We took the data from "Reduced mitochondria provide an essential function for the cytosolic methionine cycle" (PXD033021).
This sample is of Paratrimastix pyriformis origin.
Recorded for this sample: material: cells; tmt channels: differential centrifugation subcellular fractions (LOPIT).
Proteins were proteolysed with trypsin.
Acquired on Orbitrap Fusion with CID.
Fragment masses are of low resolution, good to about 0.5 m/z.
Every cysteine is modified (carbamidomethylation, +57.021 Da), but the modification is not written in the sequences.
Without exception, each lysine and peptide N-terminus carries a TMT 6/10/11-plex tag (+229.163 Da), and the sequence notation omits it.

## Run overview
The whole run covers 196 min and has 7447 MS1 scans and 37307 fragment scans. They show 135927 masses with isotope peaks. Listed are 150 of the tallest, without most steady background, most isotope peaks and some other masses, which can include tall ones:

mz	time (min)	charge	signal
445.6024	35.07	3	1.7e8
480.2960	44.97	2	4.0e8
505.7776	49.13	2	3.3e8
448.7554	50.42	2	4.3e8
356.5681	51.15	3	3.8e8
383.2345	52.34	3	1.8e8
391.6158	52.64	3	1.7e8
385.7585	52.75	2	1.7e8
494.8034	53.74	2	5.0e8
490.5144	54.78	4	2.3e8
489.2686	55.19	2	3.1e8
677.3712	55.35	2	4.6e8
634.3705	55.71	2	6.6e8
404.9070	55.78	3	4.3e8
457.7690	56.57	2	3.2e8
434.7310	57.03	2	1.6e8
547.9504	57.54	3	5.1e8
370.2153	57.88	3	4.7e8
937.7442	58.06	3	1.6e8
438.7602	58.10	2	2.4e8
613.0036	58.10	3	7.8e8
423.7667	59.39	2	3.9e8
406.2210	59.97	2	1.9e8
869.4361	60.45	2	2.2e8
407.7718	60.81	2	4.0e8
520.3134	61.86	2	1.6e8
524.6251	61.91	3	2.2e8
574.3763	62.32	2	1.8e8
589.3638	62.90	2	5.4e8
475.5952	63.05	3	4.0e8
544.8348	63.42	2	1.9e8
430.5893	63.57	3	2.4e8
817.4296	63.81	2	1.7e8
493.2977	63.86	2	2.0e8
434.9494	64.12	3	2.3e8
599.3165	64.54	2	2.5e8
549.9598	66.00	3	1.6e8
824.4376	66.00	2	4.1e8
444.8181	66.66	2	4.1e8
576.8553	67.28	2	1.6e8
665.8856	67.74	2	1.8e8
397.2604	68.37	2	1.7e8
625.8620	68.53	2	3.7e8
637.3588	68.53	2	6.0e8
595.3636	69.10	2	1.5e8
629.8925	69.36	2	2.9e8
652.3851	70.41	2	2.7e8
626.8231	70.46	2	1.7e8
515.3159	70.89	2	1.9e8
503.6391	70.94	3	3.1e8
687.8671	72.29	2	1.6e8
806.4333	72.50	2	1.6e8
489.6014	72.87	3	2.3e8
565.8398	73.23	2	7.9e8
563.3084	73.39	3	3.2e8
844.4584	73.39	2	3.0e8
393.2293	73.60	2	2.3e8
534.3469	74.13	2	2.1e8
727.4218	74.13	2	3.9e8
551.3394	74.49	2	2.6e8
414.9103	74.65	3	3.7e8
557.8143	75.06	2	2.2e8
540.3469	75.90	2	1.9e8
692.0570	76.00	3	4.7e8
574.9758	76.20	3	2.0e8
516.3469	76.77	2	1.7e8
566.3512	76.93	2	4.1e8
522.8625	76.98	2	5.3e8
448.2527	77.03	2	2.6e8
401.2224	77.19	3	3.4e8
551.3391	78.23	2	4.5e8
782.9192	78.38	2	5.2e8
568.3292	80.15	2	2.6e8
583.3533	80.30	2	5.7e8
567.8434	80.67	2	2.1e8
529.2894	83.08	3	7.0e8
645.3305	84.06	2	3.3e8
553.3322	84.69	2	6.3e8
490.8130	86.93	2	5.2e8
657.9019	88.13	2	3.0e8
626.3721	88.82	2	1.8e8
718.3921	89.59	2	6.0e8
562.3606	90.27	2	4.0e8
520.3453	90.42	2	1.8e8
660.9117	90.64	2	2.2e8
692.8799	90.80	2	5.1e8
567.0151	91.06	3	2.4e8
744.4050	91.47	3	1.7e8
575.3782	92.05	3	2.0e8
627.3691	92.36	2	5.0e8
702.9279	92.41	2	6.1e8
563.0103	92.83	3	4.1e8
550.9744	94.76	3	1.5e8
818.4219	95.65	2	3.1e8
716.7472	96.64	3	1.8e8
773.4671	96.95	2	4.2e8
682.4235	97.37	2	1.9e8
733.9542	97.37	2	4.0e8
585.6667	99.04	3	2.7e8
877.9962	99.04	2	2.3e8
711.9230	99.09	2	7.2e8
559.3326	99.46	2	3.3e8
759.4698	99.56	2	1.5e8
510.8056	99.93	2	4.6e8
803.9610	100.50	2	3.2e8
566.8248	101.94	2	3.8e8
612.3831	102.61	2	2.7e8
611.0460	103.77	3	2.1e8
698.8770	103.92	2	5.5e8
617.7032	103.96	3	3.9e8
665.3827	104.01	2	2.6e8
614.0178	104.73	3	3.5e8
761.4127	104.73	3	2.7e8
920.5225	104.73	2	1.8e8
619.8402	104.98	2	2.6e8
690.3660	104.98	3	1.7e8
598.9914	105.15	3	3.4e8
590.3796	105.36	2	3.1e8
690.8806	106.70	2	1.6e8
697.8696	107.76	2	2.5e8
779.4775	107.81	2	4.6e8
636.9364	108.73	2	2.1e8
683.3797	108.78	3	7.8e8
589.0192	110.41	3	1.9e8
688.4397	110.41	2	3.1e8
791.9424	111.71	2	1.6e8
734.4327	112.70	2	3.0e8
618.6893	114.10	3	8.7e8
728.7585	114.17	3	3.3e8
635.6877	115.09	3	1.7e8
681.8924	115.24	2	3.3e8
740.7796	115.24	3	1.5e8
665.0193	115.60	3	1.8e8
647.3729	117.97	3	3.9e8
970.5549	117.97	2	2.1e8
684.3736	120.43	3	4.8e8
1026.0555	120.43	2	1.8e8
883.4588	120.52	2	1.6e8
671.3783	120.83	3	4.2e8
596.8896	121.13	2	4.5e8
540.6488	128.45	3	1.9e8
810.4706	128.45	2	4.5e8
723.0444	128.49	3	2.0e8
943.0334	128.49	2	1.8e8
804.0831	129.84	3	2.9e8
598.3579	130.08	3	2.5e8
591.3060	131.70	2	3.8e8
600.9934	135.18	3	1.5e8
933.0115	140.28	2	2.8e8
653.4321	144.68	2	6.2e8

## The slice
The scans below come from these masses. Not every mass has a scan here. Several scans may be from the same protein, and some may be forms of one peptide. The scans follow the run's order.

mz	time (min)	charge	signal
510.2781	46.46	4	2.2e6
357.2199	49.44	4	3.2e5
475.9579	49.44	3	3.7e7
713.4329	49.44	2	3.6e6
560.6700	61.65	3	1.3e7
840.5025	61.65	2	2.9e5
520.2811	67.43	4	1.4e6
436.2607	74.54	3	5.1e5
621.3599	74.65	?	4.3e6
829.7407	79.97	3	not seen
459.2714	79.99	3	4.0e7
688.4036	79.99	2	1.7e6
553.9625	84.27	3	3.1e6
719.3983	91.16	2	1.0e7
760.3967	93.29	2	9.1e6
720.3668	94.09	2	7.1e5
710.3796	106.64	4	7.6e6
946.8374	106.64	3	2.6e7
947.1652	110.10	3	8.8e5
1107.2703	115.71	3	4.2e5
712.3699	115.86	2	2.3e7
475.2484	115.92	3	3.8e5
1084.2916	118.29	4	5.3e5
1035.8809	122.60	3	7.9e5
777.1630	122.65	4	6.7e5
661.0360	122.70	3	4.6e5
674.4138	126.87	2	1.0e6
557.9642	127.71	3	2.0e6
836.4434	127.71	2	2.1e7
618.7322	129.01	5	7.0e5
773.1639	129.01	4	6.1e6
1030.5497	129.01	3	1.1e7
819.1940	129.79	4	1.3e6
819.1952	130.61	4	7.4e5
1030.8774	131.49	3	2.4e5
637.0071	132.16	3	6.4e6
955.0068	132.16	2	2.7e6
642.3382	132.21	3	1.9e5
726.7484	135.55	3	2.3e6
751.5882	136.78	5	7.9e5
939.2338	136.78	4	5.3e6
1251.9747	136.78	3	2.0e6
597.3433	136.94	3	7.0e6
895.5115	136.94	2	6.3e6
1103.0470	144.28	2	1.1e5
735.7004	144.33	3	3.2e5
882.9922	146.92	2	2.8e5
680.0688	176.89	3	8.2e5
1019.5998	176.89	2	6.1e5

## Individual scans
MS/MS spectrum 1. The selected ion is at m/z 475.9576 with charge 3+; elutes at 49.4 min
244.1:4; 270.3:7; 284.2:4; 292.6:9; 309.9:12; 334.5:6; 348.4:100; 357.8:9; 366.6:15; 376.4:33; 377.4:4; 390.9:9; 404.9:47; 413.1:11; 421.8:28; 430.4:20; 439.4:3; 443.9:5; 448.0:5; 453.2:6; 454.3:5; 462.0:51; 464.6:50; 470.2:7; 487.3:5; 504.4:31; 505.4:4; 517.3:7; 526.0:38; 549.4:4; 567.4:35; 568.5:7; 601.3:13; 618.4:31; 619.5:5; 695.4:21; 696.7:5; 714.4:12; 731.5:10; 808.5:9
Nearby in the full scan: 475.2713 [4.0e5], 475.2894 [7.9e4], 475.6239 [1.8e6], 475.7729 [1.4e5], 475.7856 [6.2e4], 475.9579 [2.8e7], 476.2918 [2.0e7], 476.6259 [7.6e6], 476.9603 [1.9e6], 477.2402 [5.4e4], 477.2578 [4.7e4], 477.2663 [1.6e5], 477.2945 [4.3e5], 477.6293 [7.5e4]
Likeliest peptide: HSIQLNQK - 99%
Identified fragments: 284.2 b3++, 309.9 y3++, 348.4 b4++, 366.6 y4++, 376.4 y1, 377.4 y1 isotope, 404.9 b5++, 430.4 y5++, 454.3 b2, 462.0 b6++, 504.4 y2, 505.4 y2 isotope, 526.0 b7++, 549.4 b3-H2O, 567.4 b3, 568.5 b3 isotope, 601.3 y3-NH3, 618.4 y3, 619.5 y3 isotope, 695.4 b4, 714.4 y4-NH3, 731.5 y4, 808.5 b5

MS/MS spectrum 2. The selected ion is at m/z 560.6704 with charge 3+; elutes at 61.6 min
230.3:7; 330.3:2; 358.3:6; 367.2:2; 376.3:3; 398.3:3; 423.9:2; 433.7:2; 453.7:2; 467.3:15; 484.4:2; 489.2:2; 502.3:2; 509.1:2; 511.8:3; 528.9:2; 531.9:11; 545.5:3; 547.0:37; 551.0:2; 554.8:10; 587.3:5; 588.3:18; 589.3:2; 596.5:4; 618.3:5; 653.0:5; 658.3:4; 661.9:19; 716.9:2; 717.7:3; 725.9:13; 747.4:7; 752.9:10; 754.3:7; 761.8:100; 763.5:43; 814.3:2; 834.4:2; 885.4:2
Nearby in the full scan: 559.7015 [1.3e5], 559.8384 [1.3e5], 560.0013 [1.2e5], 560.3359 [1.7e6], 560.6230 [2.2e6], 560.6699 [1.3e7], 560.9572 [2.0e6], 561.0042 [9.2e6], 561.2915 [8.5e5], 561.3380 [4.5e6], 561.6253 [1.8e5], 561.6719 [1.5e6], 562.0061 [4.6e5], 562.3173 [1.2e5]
Likeliest peptide: QMEESIKK - 99%
Identified fragments: 330.3 a1, 376.3 y1, 423.9 y3++, 467.3 y4++, 489.2 b2, 531.9 y5++, 554.8 precursor-H2O+++, 596.5 y6++, 618.3 b3, 661.9 y7++, 747.4 b4, 834.4 b5

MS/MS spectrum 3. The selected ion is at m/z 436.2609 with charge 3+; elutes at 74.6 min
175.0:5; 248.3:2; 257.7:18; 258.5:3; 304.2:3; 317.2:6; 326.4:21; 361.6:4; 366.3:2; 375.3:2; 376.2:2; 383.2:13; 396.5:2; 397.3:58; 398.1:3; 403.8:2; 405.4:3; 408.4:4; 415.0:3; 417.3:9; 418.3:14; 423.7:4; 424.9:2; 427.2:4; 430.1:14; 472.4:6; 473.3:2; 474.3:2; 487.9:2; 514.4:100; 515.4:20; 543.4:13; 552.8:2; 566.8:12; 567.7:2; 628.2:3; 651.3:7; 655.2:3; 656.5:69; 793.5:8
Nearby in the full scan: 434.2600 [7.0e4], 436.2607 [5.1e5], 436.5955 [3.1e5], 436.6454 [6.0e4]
Likeliest peptide: LEAIHPLER - 98%
Identified fragments: 175.0 y1, 257.7 y4++, 304.2 y2, 326.4 y5++, 397.3 b5++, 417.3 y3, 418.3 y7++, 472.4 b2, 473.3 b2 isotope, 514.4 y4, 543.4 b3, 566.8 b8++, 651.3 y5, 656.5 b4, 793.5 b5

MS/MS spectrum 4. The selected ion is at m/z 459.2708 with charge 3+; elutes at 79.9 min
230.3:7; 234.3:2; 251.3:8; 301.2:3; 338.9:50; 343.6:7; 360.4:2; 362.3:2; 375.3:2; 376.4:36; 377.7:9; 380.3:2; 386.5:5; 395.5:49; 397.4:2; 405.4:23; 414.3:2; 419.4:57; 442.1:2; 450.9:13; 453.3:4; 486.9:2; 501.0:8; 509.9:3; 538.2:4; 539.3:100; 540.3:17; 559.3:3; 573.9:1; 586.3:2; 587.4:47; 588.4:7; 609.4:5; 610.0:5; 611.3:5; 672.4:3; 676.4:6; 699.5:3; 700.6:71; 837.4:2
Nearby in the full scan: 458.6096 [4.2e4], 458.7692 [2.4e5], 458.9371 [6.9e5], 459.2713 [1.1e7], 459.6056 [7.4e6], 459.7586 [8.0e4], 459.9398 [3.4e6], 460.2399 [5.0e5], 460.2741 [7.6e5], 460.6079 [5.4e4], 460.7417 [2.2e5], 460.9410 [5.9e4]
Likeliest peptide: LDELHYK - 98%
Identified fragments: 338.9 y3++, 376.4 y1, 395.5 y4++, 419.4 b5++, 450.9 y5-H2O++, 501.0 b6++, 539.3 y2, 540.3 y2 isotope, 559.3 a3, 587.4 b3, 588.4 b3 isotope, 676.4 y3, 700.6 b4, 837.4 b5

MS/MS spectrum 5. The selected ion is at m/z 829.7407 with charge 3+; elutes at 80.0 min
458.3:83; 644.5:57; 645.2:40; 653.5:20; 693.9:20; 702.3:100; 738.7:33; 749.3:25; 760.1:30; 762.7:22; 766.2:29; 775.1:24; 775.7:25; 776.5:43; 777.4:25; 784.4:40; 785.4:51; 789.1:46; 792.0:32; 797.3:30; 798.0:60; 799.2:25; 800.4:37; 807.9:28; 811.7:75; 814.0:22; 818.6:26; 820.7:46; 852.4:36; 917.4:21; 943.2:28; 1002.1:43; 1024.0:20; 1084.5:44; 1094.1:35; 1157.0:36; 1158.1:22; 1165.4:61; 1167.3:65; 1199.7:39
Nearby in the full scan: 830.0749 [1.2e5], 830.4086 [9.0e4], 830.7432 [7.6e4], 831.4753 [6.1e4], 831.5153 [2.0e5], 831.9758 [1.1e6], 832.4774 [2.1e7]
Likeliest peptide: AAAKDEEDDAGGDEVAFYR - 99%
Identified fragments: 458.3 b5++, 645.2 b8++, 702.3 b9++, 784.4 y6, 800.4 b4, 852.4 b13++, 917.4 b14++, 1002.1 b16++, 1084.5 y10, 1094.1 y18++, 1157.0 b18++, 1199.7 y11

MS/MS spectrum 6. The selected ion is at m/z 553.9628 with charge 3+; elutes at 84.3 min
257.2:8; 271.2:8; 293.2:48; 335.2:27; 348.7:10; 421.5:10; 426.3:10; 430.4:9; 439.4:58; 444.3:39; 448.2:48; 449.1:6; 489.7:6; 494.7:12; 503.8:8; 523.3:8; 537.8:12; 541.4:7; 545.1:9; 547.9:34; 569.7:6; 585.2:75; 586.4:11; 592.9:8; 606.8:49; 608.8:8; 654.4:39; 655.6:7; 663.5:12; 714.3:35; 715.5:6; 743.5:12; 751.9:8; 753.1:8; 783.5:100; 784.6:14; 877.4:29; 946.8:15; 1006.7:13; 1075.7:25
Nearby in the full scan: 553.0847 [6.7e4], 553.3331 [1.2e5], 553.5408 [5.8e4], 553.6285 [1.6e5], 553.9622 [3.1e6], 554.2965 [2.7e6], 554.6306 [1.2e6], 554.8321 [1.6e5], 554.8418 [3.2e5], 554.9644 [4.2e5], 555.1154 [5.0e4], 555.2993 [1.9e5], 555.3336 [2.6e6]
Likeliest peptide: LTPLEYEHICR - 99%
Identified fragments: 271.2 b3++, 293.2 y4++ or y6+++, 335.2 y2, 348.7 y5-H2O++, 426.3 b2-H2O, 430.4 y6-H2O++ or y3-H2O, 439.4 y6++, 444.3 b2, 448.2 y3, 449.1 y3 isotope, 494.7 y7-H2O++, 503.8 y7++, 523.3 b3-H2O, 541.4 b3, 547.9 precursor-H2O+++, 585.2 y4, 586.4 y4 isotope, 606.8 b8++, 608.8 y9++, 654.4 b4, 655.6 b4 isotope, 663.5 b9++, 714.3 y5, 743.5 b10++, 783.5 b5, 784.6 b5 isotope, 877.4 y6, 946.8 b6, 1006.7 y7, 1075.7 b7

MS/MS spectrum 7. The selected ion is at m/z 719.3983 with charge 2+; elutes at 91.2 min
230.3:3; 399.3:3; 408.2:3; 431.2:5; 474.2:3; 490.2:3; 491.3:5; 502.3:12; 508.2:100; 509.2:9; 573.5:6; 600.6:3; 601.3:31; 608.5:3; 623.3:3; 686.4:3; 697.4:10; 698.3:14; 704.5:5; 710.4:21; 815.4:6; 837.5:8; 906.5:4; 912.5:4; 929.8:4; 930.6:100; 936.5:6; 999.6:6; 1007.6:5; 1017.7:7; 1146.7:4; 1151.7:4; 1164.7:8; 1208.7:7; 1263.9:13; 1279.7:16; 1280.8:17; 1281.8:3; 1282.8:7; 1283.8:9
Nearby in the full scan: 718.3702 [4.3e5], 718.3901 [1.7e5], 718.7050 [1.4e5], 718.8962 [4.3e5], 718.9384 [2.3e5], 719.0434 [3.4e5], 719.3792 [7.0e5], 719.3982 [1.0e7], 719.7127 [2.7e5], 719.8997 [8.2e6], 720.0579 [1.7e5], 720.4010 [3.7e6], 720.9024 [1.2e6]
Likeliest peptide: GGSAVLTDSFVR - 99%
Identified fragments: 431.2 b3, 474.2 a4, 490.2 y4-H2O, 491.3 y4-NH3, 502.3 b4, 508.2 y4, 509.2 y4 isotope, 601.3 b5, 623.3 y5, 686.4 a6, 697.4 b6-NH3, 710.4 precursor-H2O++, 815.4 b7, 837.5 y7, 912.5 b8-H2O, 930.6 b8, 936.5 y8, 999.6 b9-H2O, 1007.6 y9, 1017.7 b9, 1146.7 b10-H2O, 1151.7 y11, 1164.7 b10

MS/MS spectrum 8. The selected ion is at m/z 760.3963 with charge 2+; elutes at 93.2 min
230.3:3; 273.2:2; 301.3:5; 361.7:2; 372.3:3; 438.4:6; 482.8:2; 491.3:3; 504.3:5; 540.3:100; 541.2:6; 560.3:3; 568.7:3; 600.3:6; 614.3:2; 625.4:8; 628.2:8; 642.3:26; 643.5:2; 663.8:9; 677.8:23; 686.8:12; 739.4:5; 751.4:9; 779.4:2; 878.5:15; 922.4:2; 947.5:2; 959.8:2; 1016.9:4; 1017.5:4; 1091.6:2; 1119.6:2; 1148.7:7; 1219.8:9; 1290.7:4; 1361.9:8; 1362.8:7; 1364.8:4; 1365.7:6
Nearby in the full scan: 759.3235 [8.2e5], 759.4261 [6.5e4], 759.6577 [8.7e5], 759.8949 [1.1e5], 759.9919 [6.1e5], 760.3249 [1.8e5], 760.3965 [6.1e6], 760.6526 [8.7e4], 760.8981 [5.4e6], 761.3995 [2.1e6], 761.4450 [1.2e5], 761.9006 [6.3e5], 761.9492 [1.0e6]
Likeliest peptide: AAGGRPPGADGFAF - 99%
Identified fragments: 273.2 a1, 301.3 b1, 372.3 b2, 540.3 b10++, 614.3 a5, 625.4 b5-NH3, 642.3 b5, 643.5 b5 isotope, 677.8 b13++, 739.4 b6, 751.4 precursor-H2O++, 878.5 y9, 947.5 b9-NH3, 1017.5 y10-NH3, 1091.6 y11, 1119.6 b11-NH3, 1148.7 y12, 1219.8 y13

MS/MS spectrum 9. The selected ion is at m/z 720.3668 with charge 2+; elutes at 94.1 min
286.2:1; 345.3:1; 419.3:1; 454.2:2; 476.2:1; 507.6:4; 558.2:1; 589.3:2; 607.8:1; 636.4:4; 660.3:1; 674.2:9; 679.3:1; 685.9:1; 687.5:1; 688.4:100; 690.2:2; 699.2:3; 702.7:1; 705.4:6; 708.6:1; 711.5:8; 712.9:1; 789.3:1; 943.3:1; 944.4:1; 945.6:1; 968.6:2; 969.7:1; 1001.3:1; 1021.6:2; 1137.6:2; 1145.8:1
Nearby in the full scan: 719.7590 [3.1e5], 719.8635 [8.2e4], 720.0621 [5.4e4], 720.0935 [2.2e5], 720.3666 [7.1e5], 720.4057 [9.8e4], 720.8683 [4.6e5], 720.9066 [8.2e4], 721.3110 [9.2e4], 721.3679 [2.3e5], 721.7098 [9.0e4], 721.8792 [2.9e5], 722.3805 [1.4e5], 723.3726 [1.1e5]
Likeliest peptide: DMIVM[+15.9949]GEMIR - 90%
Identified fragments: 419.3 y3, 688.4 b4, 711.5 precursor-H2O++

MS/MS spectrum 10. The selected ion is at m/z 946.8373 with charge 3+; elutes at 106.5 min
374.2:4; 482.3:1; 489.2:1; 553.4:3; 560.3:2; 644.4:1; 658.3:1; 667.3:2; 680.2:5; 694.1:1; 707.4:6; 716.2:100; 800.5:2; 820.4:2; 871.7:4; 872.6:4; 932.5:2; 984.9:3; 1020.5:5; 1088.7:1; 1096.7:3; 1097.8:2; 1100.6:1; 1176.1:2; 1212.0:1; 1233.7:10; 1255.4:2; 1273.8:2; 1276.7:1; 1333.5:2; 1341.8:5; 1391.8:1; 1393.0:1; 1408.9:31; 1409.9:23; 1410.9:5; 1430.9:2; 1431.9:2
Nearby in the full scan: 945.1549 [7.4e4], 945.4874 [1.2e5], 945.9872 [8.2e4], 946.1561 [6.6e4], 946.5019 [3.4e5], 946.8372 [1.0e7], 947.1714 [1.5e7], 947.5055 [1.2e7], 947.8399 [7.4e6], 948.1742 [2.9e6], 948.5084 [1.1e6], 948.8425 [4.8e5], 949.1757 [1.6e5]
Likeliest peptide: TSAAFLERPLDPTNPQAPLTDAQR - 99%
Identified fragments: 374.2 y3, 553.4 b8++, 707.4 b5, 716.2 b11++, 800.5 y7, 871.7 y8, 984.9 b16++, 1020.5 b17++, 1096.7 y10, 1097.8 y10 isotope, 1408.9 y13, 1409.9 y13 isotope, 1430.9 b11, 1431.9 b11 isotope

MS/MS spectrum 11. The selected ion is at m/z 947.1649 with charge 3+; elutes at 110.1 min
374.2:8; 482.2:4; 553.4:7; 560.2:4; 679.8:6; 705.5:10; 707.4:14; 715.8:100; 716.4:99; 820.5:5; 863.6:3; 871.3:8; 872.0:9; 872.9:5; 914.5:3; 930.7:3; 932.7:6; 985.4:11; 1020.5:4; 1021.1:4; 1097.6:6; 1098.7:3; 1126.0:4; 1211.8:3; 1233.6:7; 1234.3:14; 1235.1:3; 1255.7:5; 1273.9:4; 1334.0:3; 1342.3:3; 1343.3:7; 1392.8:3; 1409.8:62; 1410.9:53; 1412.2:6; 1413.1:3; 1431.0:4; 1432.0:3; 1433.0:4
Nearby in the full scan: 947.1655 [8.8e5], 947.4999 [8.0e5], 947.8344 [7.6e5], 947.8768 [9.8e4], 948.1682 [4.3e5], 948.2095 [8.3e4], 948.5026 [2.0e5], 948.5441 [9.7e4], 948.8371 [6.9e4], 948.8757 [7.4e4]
Against scan 10, this peptide measures about 0.98 Da heavier. Shared peaks include scan 10's b5, b8++, b11, b11++, b16++, b17++, y3 and y8.
Likeliest peptide: TSAAFLERPLDPTNPQ[+0.9840]APLTDAQR - 85%
Identified fragments: 374.2 y3, 553.4 b8++, 560.2 b4, 705.5 y13++, 707.4 b5, 715.8 b11++, 820.5 b6, 871.3 y8, 872.0 b14++, 985.4 b16++, 1020.5 b17++, 1097.6 y10, 1098.7 y10 isotope, 1126.0 b19++, 1233.6 b21++, 1409.8 y13, 1410.9 y13 isotope, 1431.0 b11, 1432.0 b11 isotope

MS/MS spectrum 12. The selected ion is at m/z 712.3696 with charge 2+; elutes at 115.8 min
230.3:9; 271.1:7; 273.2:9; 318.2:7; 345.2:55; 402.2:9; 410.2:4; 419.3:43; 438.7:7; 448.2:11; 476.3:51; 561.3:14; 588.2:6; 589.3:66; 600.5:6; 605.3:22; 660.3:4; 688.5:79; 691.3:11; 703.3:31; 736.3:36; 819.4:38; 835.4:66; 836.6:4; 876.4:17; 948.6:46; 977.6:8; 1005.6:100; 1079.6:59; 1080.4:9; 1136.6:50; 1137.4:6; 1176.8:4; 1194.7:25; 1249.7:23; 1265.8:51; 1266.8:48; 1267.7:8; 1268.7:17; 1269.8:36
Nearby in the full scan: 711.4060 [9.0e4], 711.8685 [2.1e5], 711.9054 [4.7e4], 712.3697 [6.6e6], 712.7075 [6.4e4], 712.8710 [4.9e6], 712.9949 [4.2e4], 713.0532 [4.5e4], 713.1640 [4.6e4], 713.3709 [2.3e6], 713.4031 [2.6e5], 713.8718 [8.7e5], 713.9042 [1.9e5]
Likeliest peptide: DMIVMGEMIR - 99%
Identified fragments: 271.1 y2-NH3, 345.2 b1, 402.2 y3-NH3, 419.3 y3, 448.2 a2, 476.3 b2, 561.3 a3, 588.2 y5-NH3, 589.3 b3, 605.3 y5, 660.3 a4, 688.5 b4, 703.3 precursor-H2O++, 736.3 y6, 819.4 b5, 835.4 y7, 836.6 y7 isotope, 876.4 b6, 948.6 y8, 977.6 a7, 1005.6 b7, 1079.6 y9, 1080.4 y9 isotope, 1136.6 b8, 1137.4 b8 isotope, 1249.7 b9

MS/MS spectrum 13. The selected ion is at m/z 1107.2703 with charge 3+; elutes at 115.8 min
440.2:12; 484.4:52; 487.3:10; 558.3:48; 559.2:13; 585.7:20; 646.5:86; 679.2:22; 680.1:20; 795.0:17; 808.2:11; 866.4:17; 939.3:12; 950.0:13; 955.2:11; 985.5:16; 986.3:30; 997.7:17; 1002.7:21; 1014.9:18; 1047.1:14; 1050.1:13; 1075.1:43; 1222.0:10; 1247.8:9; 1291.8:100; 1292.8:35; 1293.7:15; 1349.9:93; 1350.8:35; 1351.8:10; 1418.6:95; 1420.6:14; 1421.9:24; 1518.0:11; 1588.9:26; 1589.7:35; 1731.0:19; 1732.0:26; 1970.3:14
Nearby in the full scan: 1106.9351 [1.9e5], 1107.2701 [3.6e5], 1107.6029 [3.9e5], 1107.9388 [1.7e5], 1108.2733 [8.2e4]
Likeliest peptide: ASVAPPPEAATQPAAPAAAEPPASVEQVPVIR isolated at M+1 - 90%
Identified fragments: 484.4 y4, 487.3 b3, 558.3 b4, 559.2 b4 isotope, 646.5 y12++, 795.0 b15++, 866.4 y17++, 950.0 b19++, 985.5 y20++, 1014.9 b20++, 1291.8 y12, 1292.8 y12 isotope, 1349.9 b12, 1350.8 b12 isotope, 1418.6 b28++, 1518.0 b14, 1588.9 b15, 1731.0 y17, 1970.3 y20

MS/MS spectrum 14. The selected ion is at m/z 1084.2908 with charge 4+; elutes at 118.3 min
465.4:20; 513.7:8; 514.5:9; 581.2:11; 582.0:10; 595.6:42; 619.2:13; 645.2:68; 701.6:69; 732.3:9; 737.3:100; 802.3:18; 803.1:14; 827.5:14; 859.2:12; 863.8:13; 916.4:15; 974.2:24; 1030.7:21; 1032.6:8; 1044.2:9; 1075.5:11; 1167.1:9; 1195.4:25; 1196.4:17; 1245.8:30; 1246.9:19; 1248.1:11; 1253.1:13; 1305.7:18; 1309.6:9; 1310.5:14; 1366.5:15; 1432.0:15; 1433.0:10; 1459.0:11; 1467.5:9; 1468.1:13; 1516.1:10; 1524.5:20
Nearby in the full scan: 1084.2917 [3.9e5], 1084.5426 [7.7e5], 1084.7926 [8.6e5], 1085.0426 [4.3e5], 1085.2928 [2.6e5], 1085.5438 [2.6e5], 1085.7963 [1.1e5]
Likeliest peptide: KNNNPYVLAMLNDGTINYDHNNDGLTNQLGGCVAR - 99%
Identified fragments: 465.4 b4++, 513.7 b5++, 595.6 b6++, 619.2 y6, 645.2 b7++, 701.6 b2 or b8++, 732.3 y7, 737.3 b9++, 802.3 b10++, 859.2 b11++, 916.4 b20+++ or b12++, 1030.7 b23+++, 1075.5 y10, 1195.4 y22++, 1245.8 y12, 1246.9 y12 isotope, 1305.7 b19++, 1309.6 y24++, 1366.5 y25++, 1432.0 y26++, 1467.5 y27++

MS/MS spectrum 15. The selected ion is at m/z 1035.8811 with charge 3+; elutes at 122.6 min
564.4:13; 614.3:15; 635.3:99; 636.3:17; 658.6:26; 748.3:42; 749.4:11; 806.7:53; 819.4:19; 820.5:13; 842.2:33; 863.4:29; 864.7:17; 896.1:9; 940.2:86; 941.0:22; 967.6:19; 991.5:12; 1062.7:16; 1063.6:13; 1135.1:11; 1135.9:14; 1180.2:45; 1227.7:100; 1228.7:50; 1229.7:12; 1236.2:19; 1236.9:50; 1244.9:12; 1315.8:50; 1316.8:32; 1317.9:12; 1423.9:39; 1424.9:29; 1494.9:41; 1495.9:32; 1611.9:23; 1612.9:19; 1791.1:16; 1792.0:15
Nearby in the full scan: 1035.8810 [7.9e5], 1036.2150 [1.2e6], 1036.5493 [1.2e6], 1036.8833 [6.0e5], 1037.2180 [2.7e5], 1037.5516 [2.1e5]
Likeliest peptide: AGEM[+15.9949]TQPAPVPVAPAQPGVATAALPSFER - 90%
Identified fragments: 635.3 y5, 636.3 y5 isotope, 658.6 y13++, 748.3 y6, 749.4 y6 isotope, 806.7 y16++, 819.4 y7, 842.2 y17++, 863.4 b6, 896.1 b16++, 940.2 y19++, 991.5 y9, 1062.7 y10, 1063.6 y10 isotope, 1135.1 b22-H2O++, 1227.7 b10, 1228.7 b10 isotope, 1236.2 b24++, 1236.9 y25++, 1315.8 y13, 1316.8 y13 isotope, 1423.9 b12, 1424.9 b12 isotope, 1494.9 b13, 1495.9 b13 isotope, 1611.9 y16, 1612.9 y16 isotope, 1791.1 b16, 1792.0 b16 isotope

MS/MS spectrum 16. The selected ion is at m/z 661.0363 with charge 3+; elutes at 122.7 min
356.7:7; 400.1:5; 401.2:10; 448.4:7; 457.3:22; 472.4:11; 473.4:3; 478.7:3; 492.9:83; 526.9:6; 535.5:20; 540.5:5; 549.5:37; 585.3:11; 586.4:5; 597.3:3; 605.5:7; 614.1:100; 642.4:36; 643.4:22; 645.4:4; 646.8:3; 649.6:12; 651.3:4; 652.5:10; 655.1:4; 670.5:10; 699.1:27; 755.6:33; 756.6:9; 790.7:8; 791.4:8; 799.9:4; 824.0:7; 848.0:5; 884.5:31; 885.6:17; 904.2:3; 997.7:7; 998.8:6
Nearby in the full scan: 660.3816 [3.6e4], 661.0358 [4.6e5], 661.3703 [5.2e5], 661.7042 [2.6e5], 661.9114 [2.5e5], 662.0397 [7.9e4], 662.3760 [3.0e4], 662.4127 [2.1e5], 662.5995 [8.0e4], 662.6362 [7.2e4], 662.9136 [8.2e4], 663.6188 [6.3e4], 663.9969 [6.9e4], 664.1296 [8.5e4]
Likeliest peptide: TEHDSNAIELGLAILR - 99%
Identified fragments: 356.7 b4++, 400.1 b5++, 401.2 y3, 457.3 b6++, 472.4 y4, 473.4 y4 isotope, 492.9 b7++, 549.5 b8++, 585.3 y5, 586.4 y5 isotope, 597.3 b3, 614.1 b9++, 642.4 y6, 655.1 precursor-H2O+++, 670.5 b10++, 699.1 b11++, 755.6 y7 or b12++, 791.4 b13++, 884.5 y8, 885.6 y8 isotope, 904.2 b15++, 997.7 y9

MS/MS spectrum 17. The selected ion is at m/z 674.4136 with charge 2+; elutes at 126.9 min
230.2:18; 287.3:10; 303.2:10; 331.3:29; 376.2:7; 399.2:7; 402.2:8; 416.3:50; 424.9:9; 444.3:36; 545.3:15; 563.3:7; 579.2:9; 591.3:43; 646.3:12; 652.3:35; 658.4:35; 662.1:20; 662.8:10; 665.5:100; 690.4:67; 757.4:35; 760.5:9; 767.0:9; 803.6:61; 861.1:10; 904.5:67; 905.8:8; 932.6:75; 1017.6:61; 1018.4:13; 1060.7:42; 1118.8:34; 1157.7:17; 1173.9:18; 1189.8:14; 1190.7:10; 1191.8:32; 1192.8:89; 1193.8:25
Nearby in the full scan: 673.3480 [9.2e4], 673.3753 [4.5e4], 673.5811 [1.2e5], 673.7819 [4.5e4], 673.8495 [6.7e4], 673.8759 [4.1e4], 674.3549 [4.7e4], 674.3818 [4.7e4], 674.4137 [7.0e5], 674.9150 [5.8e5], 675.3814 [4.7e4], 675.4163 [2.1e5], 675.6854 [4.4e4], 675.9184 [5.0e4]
Likeliest peptide: TLFVLEQLR - 99%
Identified fragments: 303.2 a1, 331.3 b1, 399.2 y3-NH3, 416.3 y3 or a2, 444.3 b2, 545.3 y4, 563.3 a3, 591.3 b3, 658.4 y5, 665.5 precursor-H2O++, 690.4 b4, 757.4 y6, 803.6 b5, 904.5 y7, 932.6 b6, 1017.6 y8, 1018.4 y8 isotope, 1060.7 b7

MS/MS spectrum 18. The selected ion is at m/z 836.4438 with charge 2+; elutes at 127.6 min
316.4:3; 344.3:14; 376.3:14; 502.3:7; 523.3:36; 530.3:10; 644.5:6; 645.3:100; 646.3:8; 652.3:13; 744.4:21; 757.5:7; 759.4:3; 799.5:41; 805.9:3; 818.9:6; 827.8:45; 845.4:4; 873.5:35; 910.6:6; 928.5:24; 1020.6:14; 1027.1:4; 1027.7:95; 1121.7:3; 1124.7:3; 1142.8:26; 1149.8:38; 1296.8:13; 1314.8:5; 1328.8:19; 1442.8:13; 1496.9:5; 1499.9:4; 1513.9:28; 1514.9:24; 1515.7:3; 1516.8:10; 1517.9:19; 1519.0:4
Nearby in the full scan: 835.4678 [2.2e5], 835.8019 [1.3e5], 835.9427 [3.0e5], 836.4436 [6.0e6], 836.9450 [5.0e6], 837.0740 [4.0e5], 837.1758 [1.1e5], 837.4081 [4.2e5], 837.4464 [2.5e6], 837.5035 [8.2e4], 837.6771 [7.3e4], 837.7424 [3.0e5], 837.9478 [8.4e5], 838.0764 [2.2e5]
Likeliest peptide: NWDVEFEFK - 99%
Identified fragments: 316.4 a1, 344.3 b1, 376.3 y1, 502.3 a2, 523.3 y2, 530.3 b2, 645.3 b3, 646.3 b3 isotope, 652.3 y3, 744.4 b4, 799.5 y4, 827.8 precursor-H2O++, 845.4 a5, 873.5 b5, 910.6 y5-H2O, 928.5 y5, 1020.6 b6, 1027.7 y6, 1121.7 a7, 1124.7 y7-H2O, 1142.8 y7, 1149.8 b7, 1296.8 b8, 1328.8 y8

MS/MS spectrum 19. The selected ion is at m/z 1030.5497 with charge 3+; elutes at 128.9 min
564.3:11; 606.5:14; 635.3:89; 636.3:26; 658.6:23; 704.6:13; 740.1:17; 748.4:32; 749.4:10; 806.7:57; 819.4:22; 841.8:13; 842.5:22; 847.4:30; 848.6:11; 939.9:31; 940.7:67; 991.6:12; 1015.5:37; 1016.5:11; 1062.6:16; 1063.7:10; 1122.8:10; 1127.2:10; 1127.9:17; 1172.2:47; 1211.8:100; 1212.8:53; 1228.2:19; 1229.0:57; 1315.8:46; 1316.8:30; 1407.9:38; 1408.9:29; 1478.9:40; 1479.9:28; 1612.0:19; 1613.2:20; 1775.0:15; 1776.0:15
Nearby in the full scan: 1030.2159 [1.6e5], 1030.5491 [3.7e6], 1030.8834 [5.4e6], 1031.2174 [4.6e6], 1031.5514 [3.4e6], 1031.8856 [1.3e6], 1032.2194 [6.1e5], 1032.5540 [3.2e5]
Against scan 15, the neutral mass is about 15.99 Da lighter. The peaks in common include that scan's y9, y10, y13, y13++, y16, y16++, y17++ and y19++. Moved by the same mass: scan 15's b6 to 847.4, b10 to 1211.8, b12 to 1407.9, b13 to 1478.9, b16 to 1775.0.
Likeliest peptide: AGEMTQPAPVPVAPAQPGVATAALPSFER - 90%
Identified fragments: 606.5 b10++, 635.3 y5, 636.3 y5 isotope, 658.6 y13++, 704.6 b12++, 740.1 b13++, 748.4 y6, 749.4 y6 isotope, 806.7 y16++, 819.4 y7, 841.8 y17++, 847.4 b6, 848.6 b6 isotope, 939.9 y19++, 991.6 y9, 1015.5 b8, 1016.5 b8 isotope, 1062.6 y10, 1063.7 y10 isotope, 1127.2 b22-H2O++, 1211.8 b10, 1212.8 b10 isotope, 1315.8 y13, 1316.8 y13 isotope, 1407.9 b12, 1408.9 b12 isotope, 1478.9 b13, 1479.9 b13 isotope, 1612.0 y16, 1613.2 y16 isotope, 1775.0 b16, 1776.0 b16 isotope

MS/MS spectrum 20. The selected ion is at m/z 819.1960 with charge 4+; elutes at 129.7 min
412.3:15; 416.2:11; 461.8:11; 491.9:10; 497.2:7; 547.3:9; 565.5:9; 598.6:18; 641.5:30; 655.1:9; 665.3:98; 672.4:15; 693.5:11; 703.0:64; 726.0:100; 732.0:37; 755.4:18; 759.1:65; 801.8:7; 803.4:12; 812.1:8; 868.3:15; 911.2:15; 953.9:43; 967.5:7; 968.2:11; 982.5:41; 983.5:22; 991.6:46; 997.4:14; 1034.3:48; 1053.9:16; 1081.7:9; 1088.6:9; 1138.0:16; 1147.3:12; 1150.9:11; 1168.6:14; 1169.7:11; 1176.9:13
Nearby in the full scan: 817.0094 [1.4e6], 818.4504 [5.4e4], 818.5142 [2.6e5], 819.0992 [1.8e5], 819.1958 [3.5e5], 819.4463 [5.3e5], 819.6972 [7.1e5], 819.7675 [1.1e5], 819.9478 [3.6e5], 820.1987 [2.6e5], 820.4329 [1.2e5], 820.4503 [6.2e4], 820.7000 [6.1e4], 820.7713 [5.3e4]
Likeliest peptide: DVLEHVALDKDVEALSVYM[+15.9949]QQLQR - 99%
Identified fragments: 412.3 b5++, 416.2 y3, 461.8 b6++, 491.9 y7++, 497.2 b7++, 598.6 b12+++, 641.5 b13+++ or y10++, 665.3 b14+++, 672.4 y5, 703.0 b15+++, 732.0 b16+++, 868.3 b19+++, 911.2 b20+++, 953.9 b21+++, 982.5 y7, 983.5 y7 isotope, 991.6 b22+++, 997.4 b14++, 1034.3 b23+++, 1053.9 b15++, 1081.7 y8, 1168.6 y9, 1169.7 y9 isotope, 1176.9 y18++

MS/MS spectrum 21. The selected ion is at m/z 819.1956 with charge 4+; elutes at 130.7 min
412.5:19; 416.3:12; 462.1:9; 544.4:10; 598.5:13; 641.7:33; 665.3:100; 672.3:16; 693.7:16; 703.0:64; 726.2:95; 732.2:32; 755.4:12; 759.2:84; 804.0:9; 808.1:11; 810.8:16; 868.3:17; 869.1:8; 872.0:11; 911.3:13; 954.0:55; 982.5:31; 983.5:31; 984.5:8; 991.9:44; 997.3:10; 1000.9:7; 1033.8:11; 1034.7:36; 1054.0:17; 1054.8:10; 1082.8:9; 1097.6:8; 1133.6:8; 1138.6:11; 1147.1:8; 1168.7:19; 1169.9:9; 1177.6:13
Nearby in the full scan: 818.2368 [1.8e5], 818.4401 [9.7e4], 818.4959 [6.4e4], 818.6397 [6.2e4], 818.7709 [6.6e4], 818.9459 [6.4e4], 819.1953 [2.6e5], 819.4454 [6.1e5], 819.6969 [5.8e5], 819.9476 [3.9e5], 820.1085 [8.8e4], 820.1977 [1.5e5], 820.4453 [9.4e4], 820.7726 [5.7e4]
Same precursor as scan 20. Recurring here: that scan's b14+++, b15++, b15+++, b19+++, y3, y5, y7 and y9.
Likeliest peptide: DVLEHVALDKDVEALSVYM[+15.9949]QQLQR - 90%
Identified fragments: 412.5 b5++, 416.3 y3, 462.1 b6++, 544.4 y4, 598.5 b12+++, 641.7 b13+++ or y10++, 665.3 b14+++, 672.3 y5, 703.0 b15+++, 868.3 b19+++, 982.5 y7, 997.3 b14++, 1054.0 b15++, 1097.6 b16++, 1168.7 y9

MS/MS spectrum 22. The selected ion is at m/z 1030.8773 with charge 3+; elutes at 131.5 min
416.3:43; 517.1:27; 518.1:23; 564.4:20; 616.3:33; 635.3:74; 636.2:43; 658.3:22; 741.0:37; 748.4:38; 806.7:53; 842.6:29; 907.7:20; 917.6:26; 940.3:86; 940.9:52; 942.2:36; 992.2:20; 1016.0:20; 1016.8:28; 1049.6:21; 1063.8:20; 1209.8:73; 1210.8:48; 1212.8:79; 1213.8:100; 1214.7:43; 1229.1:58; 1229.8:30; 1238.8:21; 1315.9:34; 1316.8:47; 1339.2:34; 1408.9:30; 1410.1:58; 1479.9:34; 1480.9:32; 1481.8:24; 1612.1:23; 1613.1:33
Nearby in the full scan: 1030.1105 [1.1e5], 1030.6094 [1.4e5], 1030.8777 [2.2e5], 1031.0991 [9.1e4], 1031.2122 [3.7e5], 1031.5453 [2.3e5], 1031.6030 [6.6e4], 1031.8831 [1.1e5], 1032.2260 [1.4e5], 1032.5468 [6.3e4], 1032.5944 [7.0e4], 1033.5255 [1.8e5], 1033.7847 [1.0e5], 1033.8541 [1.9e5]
Relative to scan 19, the neutral mass is about 0.98 Da heavier. Recurring here: that scan's y5, y6, y13, y13++, y16, y16++ and y19++.
Likeliest peptide: AGEMTQ[+0.9840]PAPVPVAPAQPGVATAALPSFER - 60% or AGEMTQPAPVPVAPAQ[+0.9840]PGVATAALPSFER - 10%
These differ only in where the modification sits.
Identified fragments (top candidate): 635.3 y5, 658.3 y13++, 748.4 y6, 806.7 y16++, 917.6 a7, 940.3 y19++, 1016.8 b8, 1212.8 b10, 1229.1 b24++, 1315.9 y13, 1408.9 b12, 1479.9 b13, 1480.9 b13 isotope, 1612.1 y16

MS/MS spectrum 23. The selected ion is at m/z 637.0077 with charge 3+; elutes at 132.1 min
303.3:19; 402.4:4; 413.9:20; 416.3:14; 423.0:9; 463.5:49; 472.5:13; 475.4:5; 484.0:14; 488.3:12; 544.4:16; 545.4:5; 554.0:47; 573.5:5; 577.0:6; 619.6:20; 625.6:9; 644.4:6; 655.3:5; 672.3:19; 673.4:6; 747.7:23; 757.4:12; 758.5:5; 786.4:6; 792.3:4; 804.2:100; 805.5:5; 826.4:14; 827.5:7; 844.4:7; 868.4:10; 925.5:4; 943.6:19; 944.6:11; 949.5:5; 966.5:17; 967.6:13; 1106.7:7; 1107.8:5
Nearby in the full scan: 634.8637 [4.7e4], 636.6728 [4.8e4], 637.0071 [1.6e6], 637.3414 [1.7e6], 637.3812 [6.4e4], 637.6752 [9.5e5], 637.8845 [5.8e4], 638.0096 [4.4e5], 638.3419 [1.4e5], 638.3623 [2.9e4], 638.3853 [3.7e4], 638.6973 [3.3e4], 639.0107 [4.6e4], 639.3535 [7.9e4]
Against scan 21, this peptide measures about 1364.75 Da lighter. Recurring here: that scan's y3, y4 and y5.
Likeliest peptide: DVEALSVYMQQLQR - 99%
Identified fragments: 303.3 y2, 402.4 y6++, 416.3 y3, 463.5 b7-H2O++, 472.5 b7++, 484.0 y7++, 544.4 y4, 554.0 b8++, 577.0 y9++, 619.6 b9++, 644.4 b4, 672.3 y5, 673.4 y5 isotope, 747.7 b11++, 757.4 b5, 758.5 b5 isotope, 786.4 y6-NH3, 804.2 b12++, 826.4 b6-H2O, 827.5 b6-H2O isotope, 844.4 b6, 868.4 b13++, 925.5 b7-H2O, 943.6 b7, 944.6 b7 isotope, 949.5 y7-NH3, 966.5 y7, 967.6 y7 isotope, 1106.7 b8, 1107.8 b8 isotope

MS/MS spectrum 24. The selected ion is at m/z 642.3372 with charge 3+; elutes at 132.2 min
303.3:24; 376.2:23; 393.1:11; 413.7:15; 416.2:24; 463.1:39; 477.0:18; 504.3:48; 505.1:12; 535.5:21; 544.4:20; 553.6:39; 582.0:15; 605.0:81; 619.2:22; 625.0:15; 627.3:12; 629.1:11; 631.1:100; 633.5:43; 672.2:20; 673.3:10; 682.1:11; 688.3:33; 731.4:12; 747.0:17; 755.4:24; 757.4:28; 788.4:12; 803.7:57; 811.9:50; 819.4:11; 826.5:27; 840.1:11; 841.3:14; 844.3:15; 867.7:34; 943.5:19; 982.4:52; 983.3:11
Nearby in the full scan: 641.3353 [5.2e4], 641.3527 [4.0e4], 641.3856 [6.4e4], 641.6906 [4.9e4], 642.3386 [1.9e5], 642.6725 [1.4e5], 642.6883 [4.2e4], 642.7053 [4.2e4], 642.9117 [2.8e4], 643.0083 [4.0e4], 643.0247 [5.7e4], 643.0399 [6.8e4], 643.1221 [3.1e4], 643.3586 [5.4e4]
Against scan 23, the neutral mass is about 15.99 Da heavier. Recurring here: scan 23's b5, b6, b7, b8++, y2, y3, y4 and y5. Shifted by that mass, divided by the ion's charge: scan 23's b9++ to 627.3, b11++ to 755.4, b12++ to 811.9, y7 to 982.4.
Likeliest peptide: DVEALSVYM[+15.9949]QQLQR - 99%
Identified fragments: 303.3 y2, 416.2 y3, 544.4 y4, 553.6 b8++, 627.3 b9++, 672.2 y5, 673.3 y5 isotope, 755.4 b11++, 757.4 b5, 811.9 b12++, 819.4 y6, 844.3 b6, 943.5 b7, 982.4 y7, 983.3 y7 isotope

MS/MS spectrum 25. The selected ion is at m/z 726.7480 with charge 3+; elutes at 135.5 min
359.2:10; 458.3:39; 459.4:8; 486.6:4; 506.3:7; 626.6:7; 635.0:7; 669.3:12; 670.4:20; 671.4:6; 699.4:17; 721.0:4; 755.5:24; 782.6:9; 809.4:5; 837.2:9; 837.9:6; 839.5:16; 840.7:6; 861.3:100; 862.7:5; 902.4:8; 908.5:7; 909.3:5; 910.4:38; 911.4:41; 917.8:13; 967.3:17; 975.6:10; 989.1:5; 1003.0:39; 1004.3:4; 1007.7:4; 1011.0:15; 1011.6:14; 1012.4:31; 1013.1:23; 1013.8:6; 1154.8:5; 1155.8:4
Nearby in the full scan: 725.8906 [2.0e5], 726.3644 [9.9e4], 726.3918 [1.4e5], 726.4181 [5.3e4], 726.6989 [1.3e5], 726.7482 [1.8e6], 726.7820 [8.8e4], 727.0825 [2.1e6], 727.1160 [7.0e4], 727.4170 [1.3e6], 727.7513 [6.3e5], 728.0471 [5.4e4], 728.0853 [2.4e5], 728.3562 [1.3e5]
Likeliest peptide: EFYLGAPFVVRPDLVAR - 99%
Identified fragments: 359.2 b1, 458.3 y4, 459.4 y4 isotope, 506.3 b2, 635.0 y11++, 669.3 b3, 670.4 y6, 671.4 y6 isotope, 699.4 y13++, 755.5 y14++, 782.6 b4, 809.4 y7-NH3, 837.2 y15++, 839.5 b5, 840.7 b5 isotope, 861.3 b13++, 910.4 b6 or y16++, 917.8 b14++, 967.3 b15++, 1003.0 b16++

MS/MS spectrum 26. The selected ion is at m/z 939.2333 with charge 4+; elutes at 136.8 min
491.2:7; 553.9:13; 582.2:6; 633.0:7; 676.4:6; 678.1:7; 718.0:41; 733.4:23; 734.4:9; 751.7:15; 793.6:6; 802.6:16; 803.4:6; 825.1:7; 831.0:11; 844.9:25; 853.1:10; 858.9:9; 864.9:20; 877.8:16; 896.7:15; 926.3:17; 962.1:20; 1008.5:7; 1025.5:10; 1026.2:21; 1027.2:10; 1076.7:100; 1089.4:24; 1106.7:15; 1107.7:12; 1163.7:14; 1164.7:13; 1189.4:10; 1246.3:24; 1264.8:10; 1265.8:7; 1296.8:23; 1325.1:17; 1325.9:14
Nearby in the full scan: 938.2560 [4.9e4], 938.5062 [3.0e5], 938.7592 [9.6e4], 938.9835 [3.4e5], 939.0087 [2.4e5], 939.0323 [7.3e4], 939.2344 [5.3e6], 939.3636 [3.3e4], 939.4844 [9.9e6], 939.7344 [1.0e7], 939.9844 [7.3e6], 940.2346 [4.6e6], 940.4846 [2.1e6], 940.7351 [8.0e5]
Likeliest peptide: AAGGRPPGADGFAFWYAQTPEITGPIYGNADK - 90%
Identified fragments: 491.2 y2, 553.9 y8++, 633.0 y10++, 676.4 y4, 678.1 b13++, 718.0 b19+++, 733.4 y5, 734.4 y5 isotope, 751.7 b14++, 802.6 y13++, 844.9 b15++, 853.1 y14++, 896.7 y6, 926.3 b16++, 1106.7 y8, 1107.7 y8 isotope, 1163.7 y9, 1164.7 y9 isotope, 1189.4 b21++, 1264.8 y10, 1325.1 b24++

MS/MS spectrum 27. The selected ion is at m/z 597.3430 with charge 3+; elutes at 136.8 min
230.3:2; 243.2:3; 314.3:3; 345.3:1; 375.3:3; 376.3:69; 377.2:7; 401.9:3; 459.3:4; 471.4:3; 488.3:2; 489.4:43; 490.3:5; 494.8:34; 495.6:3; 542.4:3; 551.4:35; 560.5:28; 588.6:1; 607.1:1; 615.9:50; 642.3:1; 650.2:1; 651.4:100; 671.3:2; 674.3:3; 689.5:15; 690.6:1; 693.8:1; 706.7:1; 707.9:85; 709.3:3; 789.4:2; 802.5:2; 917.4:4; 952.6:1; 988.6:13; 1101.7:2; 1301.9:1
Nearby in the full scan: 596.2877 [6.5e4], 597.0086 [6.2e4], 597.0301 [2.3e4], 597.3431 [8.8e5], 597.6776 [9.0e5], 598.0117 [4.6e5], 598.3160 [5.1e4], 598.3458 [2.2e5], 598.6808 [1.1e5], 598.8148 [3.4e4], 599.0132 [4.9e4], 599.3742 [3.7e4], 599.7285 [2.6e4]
Likeliest peptide: EAMLDQALEAIK - 99%
Identified fragments: 376.3 y1, 377.2 y1 isotope, 401.9 y5++, 459.3 b6++, 471.4 y2-H2O, 489.4 y2, 490.3 y2 isotope, 494.8 b7++, 551.4 b8++, 560.5 y3, 651.4 b10++, 674.3 b4, 689.5 y4, 690.6 y4 isotope, 707.9 b11++, 789.4 b5, 802.5 y5, 917.4 b6, 988.6 b7, 1101.7 b8

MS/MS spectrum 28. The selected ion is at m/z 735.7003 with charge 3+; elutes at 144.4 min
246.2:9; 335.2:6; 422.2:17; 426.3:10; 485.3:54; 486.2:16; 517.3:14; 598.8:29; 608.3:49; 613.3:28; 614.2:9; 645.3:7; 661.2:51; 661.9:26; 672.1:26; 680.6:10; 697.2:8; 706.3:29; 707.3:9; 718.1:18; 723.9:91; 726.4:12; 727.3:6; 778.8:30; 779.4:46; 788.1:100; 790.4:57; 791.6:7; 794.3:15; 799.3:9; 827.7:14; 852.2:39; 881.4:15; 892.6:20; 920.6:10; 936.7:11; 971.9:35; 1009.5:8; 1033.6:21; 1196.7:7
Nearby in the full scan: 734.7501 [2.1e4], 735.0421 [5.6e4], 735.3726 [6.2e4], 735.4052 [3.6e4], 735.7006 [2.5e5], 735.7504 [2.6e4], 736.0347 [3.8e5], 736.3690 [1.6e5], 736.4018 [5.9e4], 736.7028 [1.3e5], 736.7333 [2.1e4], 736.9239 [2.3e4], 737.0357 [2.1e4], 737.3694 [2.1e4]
Likeliest peptide: YLDAIDLYQSSVWSCR - 90%
Identified fragments: 335.2 y2, 422.2 y3, 517.3 b7++, 598.8 b8++, 608.3 y4, 706.3 b10++, 707.3 y5, 790.4 b12-H2O++, 794.3 y6, 799.3 b12++, 881.4 y7, 892.6 b13++, 920.6 b6, 1009.5 y8, 1033.6 b7, 1196.7 b8

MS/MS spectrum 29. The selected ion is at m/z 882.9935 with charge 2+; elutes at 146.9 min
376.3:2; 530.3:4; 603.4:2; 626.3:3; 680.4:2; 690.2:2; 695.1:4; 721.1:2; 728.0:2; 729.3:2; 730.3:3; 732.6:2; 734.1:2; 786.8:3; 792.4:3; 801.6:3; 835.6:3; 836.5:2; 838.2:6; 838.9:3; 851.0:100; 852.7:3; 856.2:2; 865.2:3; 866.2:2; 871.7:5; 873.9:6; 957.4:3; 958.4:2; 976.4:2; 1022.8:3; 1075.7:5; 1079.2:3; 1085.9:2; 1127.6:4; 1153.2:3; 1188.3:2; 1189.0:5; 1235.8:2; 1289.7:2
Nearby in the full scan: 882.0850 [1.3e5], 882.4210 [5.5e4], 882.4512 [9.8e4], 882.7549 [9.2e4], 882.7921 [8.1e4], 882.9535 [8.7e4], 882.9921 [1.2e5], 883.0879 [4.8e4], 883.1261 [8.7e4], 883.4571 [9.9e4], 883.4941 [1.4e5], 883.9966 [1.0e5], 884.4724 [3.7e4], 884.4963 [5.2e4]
Likeliest peptide: M[+15.9949]VVDVFLADEIIR - 90%
Identified fragments: 530.3 y4, 690.2 b4, 695.1 y12++, 1075.7 y9, 1235.8 b9, 1289.7 y11

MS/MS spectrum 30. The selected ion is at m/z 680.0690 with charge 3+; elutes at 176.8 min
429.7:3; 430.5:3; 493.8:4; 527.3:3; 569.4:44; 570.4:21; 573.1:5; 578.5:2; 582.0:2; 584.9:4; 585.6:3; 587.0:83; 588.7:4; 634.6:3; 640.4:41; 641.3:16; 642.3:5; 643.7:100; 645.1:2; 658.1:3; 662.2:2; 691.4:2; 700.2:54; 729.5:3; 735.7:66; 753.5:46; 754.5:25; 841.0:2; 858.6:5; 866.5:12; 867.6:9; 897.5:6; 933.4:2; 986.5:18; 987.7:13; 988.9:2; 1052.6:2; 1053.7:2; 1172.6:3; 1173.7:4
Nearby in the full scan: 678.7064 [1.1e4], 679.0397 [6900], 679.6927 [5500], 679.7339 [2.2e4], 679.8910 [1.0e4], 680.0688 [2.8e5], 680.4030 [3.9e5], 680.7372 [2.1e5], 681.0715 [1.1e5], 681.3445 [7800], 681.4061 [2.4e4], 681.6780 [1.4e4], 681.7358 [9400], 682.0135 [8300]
Likeliest peptide: VTLDAEQWILAPLLAR - 99%
Identified fragments: 527.3 y9++, 569.4 y5, 570.4 y5 isotope, 587.0 b8++, 640.4 y6, 641.3 y6 isotope, 643.7 b9++, 700.2 b10++, 729.5 b5, 735.7 b11++, 753.5 y7, 754.5 y7 isotope, 858.6 b6, 866.5 y8, 986.5 b7, 987.7 b7 isotope, 1052.6 y9, 1172.6 b8

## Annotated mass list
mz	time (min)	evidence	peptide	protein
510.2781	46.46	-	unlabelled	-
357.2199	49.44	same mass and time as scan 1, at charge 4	HSIQLNQK	L-type lectin-like domain-containing protein (A0ABQ8URN2)
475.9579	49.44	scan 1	HSIQLNQK	L-type lectin-like domain-containing protein (A0ABQ8URN2)
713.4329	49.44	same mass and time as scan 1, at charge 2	HSIQLNQK	L-type lectin-like domain-containing protein (A0ABQ8URN2)
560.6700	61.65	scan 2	QMEESIKK	L-type lectin-like domain-containing protein (A0ABQ8URN2)
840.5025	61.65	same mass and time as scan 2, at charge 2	QMEESIKK	L-type lectin-like domain-containing protein (A0ABQ8URN2)
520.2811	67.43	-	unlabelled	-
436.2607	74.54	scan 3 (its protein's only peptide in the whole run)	LEAIHPLER	Swi snf complex protein (A0ABQ8UCD1) (rests on one peptide)
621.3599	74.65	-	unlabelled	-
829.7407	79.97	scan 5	AAAKDEEDDAGGDEVAFYR	Bromodomain adjacent to zinc finger domain protein 1A (A0ABQ8UU62)
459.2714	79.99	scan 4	LDELHYK	L-type lectin-like domain-containing protein (A0ABQ8URN2)
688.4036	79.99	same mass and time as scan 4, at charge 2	LDELHYK	L-type lectin-like domain-containing protein (A0ABQ8URN2)
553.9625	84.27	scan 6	LTPLEYEHICR	Bromodomain adjacent to zinc finger domain protein 1A (A0ABQ8UU62)
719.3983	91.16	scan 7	GGSAVLTDSFVR	L-type lectin-like domain-containing protein (A0ABQ8URN2)
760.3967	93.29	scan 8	AAGGRPPGADGFAF	L-type lectin-like domain-containing protein (A0ABQ8URN2)
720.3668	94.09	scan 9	DMIVM[+15.9949]GEMIR	L-type lectin-like domain-containing protein (A0ABQ8URN2)
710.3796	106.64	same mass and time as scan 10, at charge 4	TSAAFLERPLDPTNPQAPLTDAQR	L-type lectin-like domain-containing protein (A0ABQ8URN2)
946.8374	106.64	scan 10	TSAAFLERPLDPTNPQAPLTDAQR	L-type lectin-like domain-containing protein (A0ABQ8URN2)
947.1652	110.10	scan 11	TSAAFLERPLDPTNPQ[+0.9840]APLTDAQR	L-type lectin-like domain-containing protein (A0ABQ8URN2)
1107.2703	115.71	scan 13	ASVAPPPEAATQPAAPAAAEPPASVEQVPVIR isolated at M+1	Bromodomain adjacent to zinc finger domain protein 1A (A0ABQ8UU62)
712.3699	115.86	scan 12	DMIVMGEMIR	L-type lectin-like domain-containing protein (A0ABQ8URN2)
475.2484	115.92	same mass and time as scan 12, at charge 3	DMIVMGEMIR	L-type lectin-like domain-containing protein (A0ABQ8URN2)
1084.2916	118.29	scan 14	KNNNPYVLAMLNDGTINYDHNNDGLTNQLGGCVAR	L-type lectin-like domain-containing protein (A0ABQ8URN2)
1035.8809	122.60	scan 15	AGEM[+15.9949]TQPAPVPVAPAQPGVATAALPSFER	L-type lectin-like domain-containing protein (A0ABQ8URN2)
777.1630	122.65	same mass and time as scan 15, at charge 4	AGEM[+15.9949]TQPAPVPVAPAQPGVATAALPSFER	L-type lectin-like domain-containing protein (A0ABQ8URN2)
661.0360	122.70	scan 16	TEHDSNAIELGLAILR	26S proteasome non-ATPase regulatory subunit 12 (A0ABQ8U633)
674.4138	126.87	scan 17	TLFVLEQLR	26S proteasome non-ATPase regulatory subunit 12 (A0ABQ8U633)
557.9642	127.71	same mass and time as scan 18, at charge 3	NWDVEFEFK	L-type lectin-like domain-containing protein (A0ABQ8URN2)
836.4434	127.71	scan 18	NWDVEFEFK	L-type lectin-like domain-containing protein (A0ABQ8URN2)
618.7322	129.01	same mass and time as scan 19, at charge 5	AGEMTQPAPVPVAPAQPGVATAALPSFER	L-type lectin-like domain-containing protein (A0ABQ8URN2)
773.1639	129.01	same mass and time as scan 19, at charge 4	AGEMTQPAPVPVAPAQPGVATAALPSFER	L-type lectin-like domain-containing protein (A0ABQ8URN2)
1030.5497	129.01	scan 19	AGEMTQPAPVPVAPAQPGVATAALPSFER	L-type lectin-like domain-containing protein (A0ABQ8URN2)
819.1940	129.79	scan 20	DVLEHVALDKDVEALSVYM[+15.9949]QQLQR	L-type lectin-like domain-containing protein (A0ABQ8URN2)
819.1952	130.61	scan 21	DVLEHVALDKDVEALSVYM[+15.9949]QQLQR	L-type lectin-like domain-containing protein (A0ABQ8URN2)
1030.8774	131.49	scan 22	AGEMTQ[+0.9840]PAPVPVAPAQPGVATAALPSFER (uncertain)	L-type lectin-like domain-containing protein (A0ABQ8URN2), if the peptide is right
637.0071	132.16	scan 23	DVEALSVYMQQLQR	L-type lectin-like domain-containing protein (A0ABQ8URN2)
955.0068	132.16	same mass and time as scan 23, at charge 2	DVEALSVYMQQLQR	L-type lectin-like domain-containing protein (A0ABQ8URN2)
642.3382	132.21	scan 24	DVEALSVYM[+15.9949]QQLQR	L-type lectin-like domain-containing protein (A0ABQ8URN2)
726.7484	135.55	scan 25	EFYLGAPFVVRPDLVAR	Bromodomain adjacent to zinc finger domain protein 1A (A0ABQ8UU62)
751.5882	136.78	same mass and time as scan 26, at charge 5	AAGGRPPGADGFAFWYAQTPEITGPIYGNADK	L-type lectin-like domain-containing protein (A0ABQ8URN2)
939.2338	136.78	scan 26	AAGGRPPGADGFAFWYAQTPEITGPIYGNADK	L-type lectin-like domain-containing protein (A0ABQ8URN2)
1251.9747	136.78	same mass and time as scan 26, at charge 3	AAGGRPPGADGFAFWYAQTPEITGPIYGNADK	L-type lectin-like domain-containing protein (A0ABQ8URN2)
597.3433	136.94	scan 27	EAMLDQALEAIK	L-type lectin-like domain-containing protein (A0ABQ8URN2)
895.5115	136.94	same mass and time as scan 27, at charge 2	EAMLDQALEAIK	L-type lectin-like domain-containing protein (A0ABQ8URN2)
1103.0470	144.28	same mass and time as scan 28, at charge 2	YLDAIDLYQSSVWSCR	Bromodomain adjacent to zinc finger domain protein 1A (A0ABQ8UU62)
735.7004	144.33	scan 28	YLDAIDLYQSSVWSCR	Bromodomain adjacent to zinc finger domain protein 1A (A0ABQ8UU62)
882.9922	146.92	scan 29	M[+15.9949]VVDVFLADEIIR	26S proteasome non-ATPase regulatory subunit 12 (A0ABQ8U633)
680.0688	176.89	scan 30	VTLDAEQWILAPLLAR	26S proteasome non-ATPase regulatory subunit 12 (A0ABQ8U633)
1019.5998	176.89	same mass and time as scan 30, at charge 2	VTLDAEQWILAPLLAR	26S proteasome non-ATPase regulatory subunit 12 (A0ABQ8U633)

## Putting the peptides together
- Scans 1, 2, 4, 7, 8, 9, 10, 11, 12, 14, 15, 18, 19, 20, 21, 23, 24, 26 and 27: 14 peptides of L-type lectin-like domain-containing protein (PAPYR_3401, A0ABQ8URN2). These scans cover residues 56-67, 89-129, 145-179, 261-289, 300-335, 349-358, 366-389, 425-431 and 451-466 of its 502 residues. Scan 22 may belong here too.
- Scans 5, 6, 13, 25 and 28: 5 peptides of Bromodomain adjacent to zinc finger domain protein 1A (PAPYR_677, A0ABQ8UU62). These scans cover residues 42-57, 85-95, 247-263, 835-853 and 1448-1479 of its 1480 residues.
- Scans 16, 17, 29 and 30: 4 peptides of 26S proteasome non-ATPase regulatory subunit 12 (PAPYR_10374, A0ABQ8U633). These scans cover residues 27-42, 152-176 and 313-325 of its 487 residues.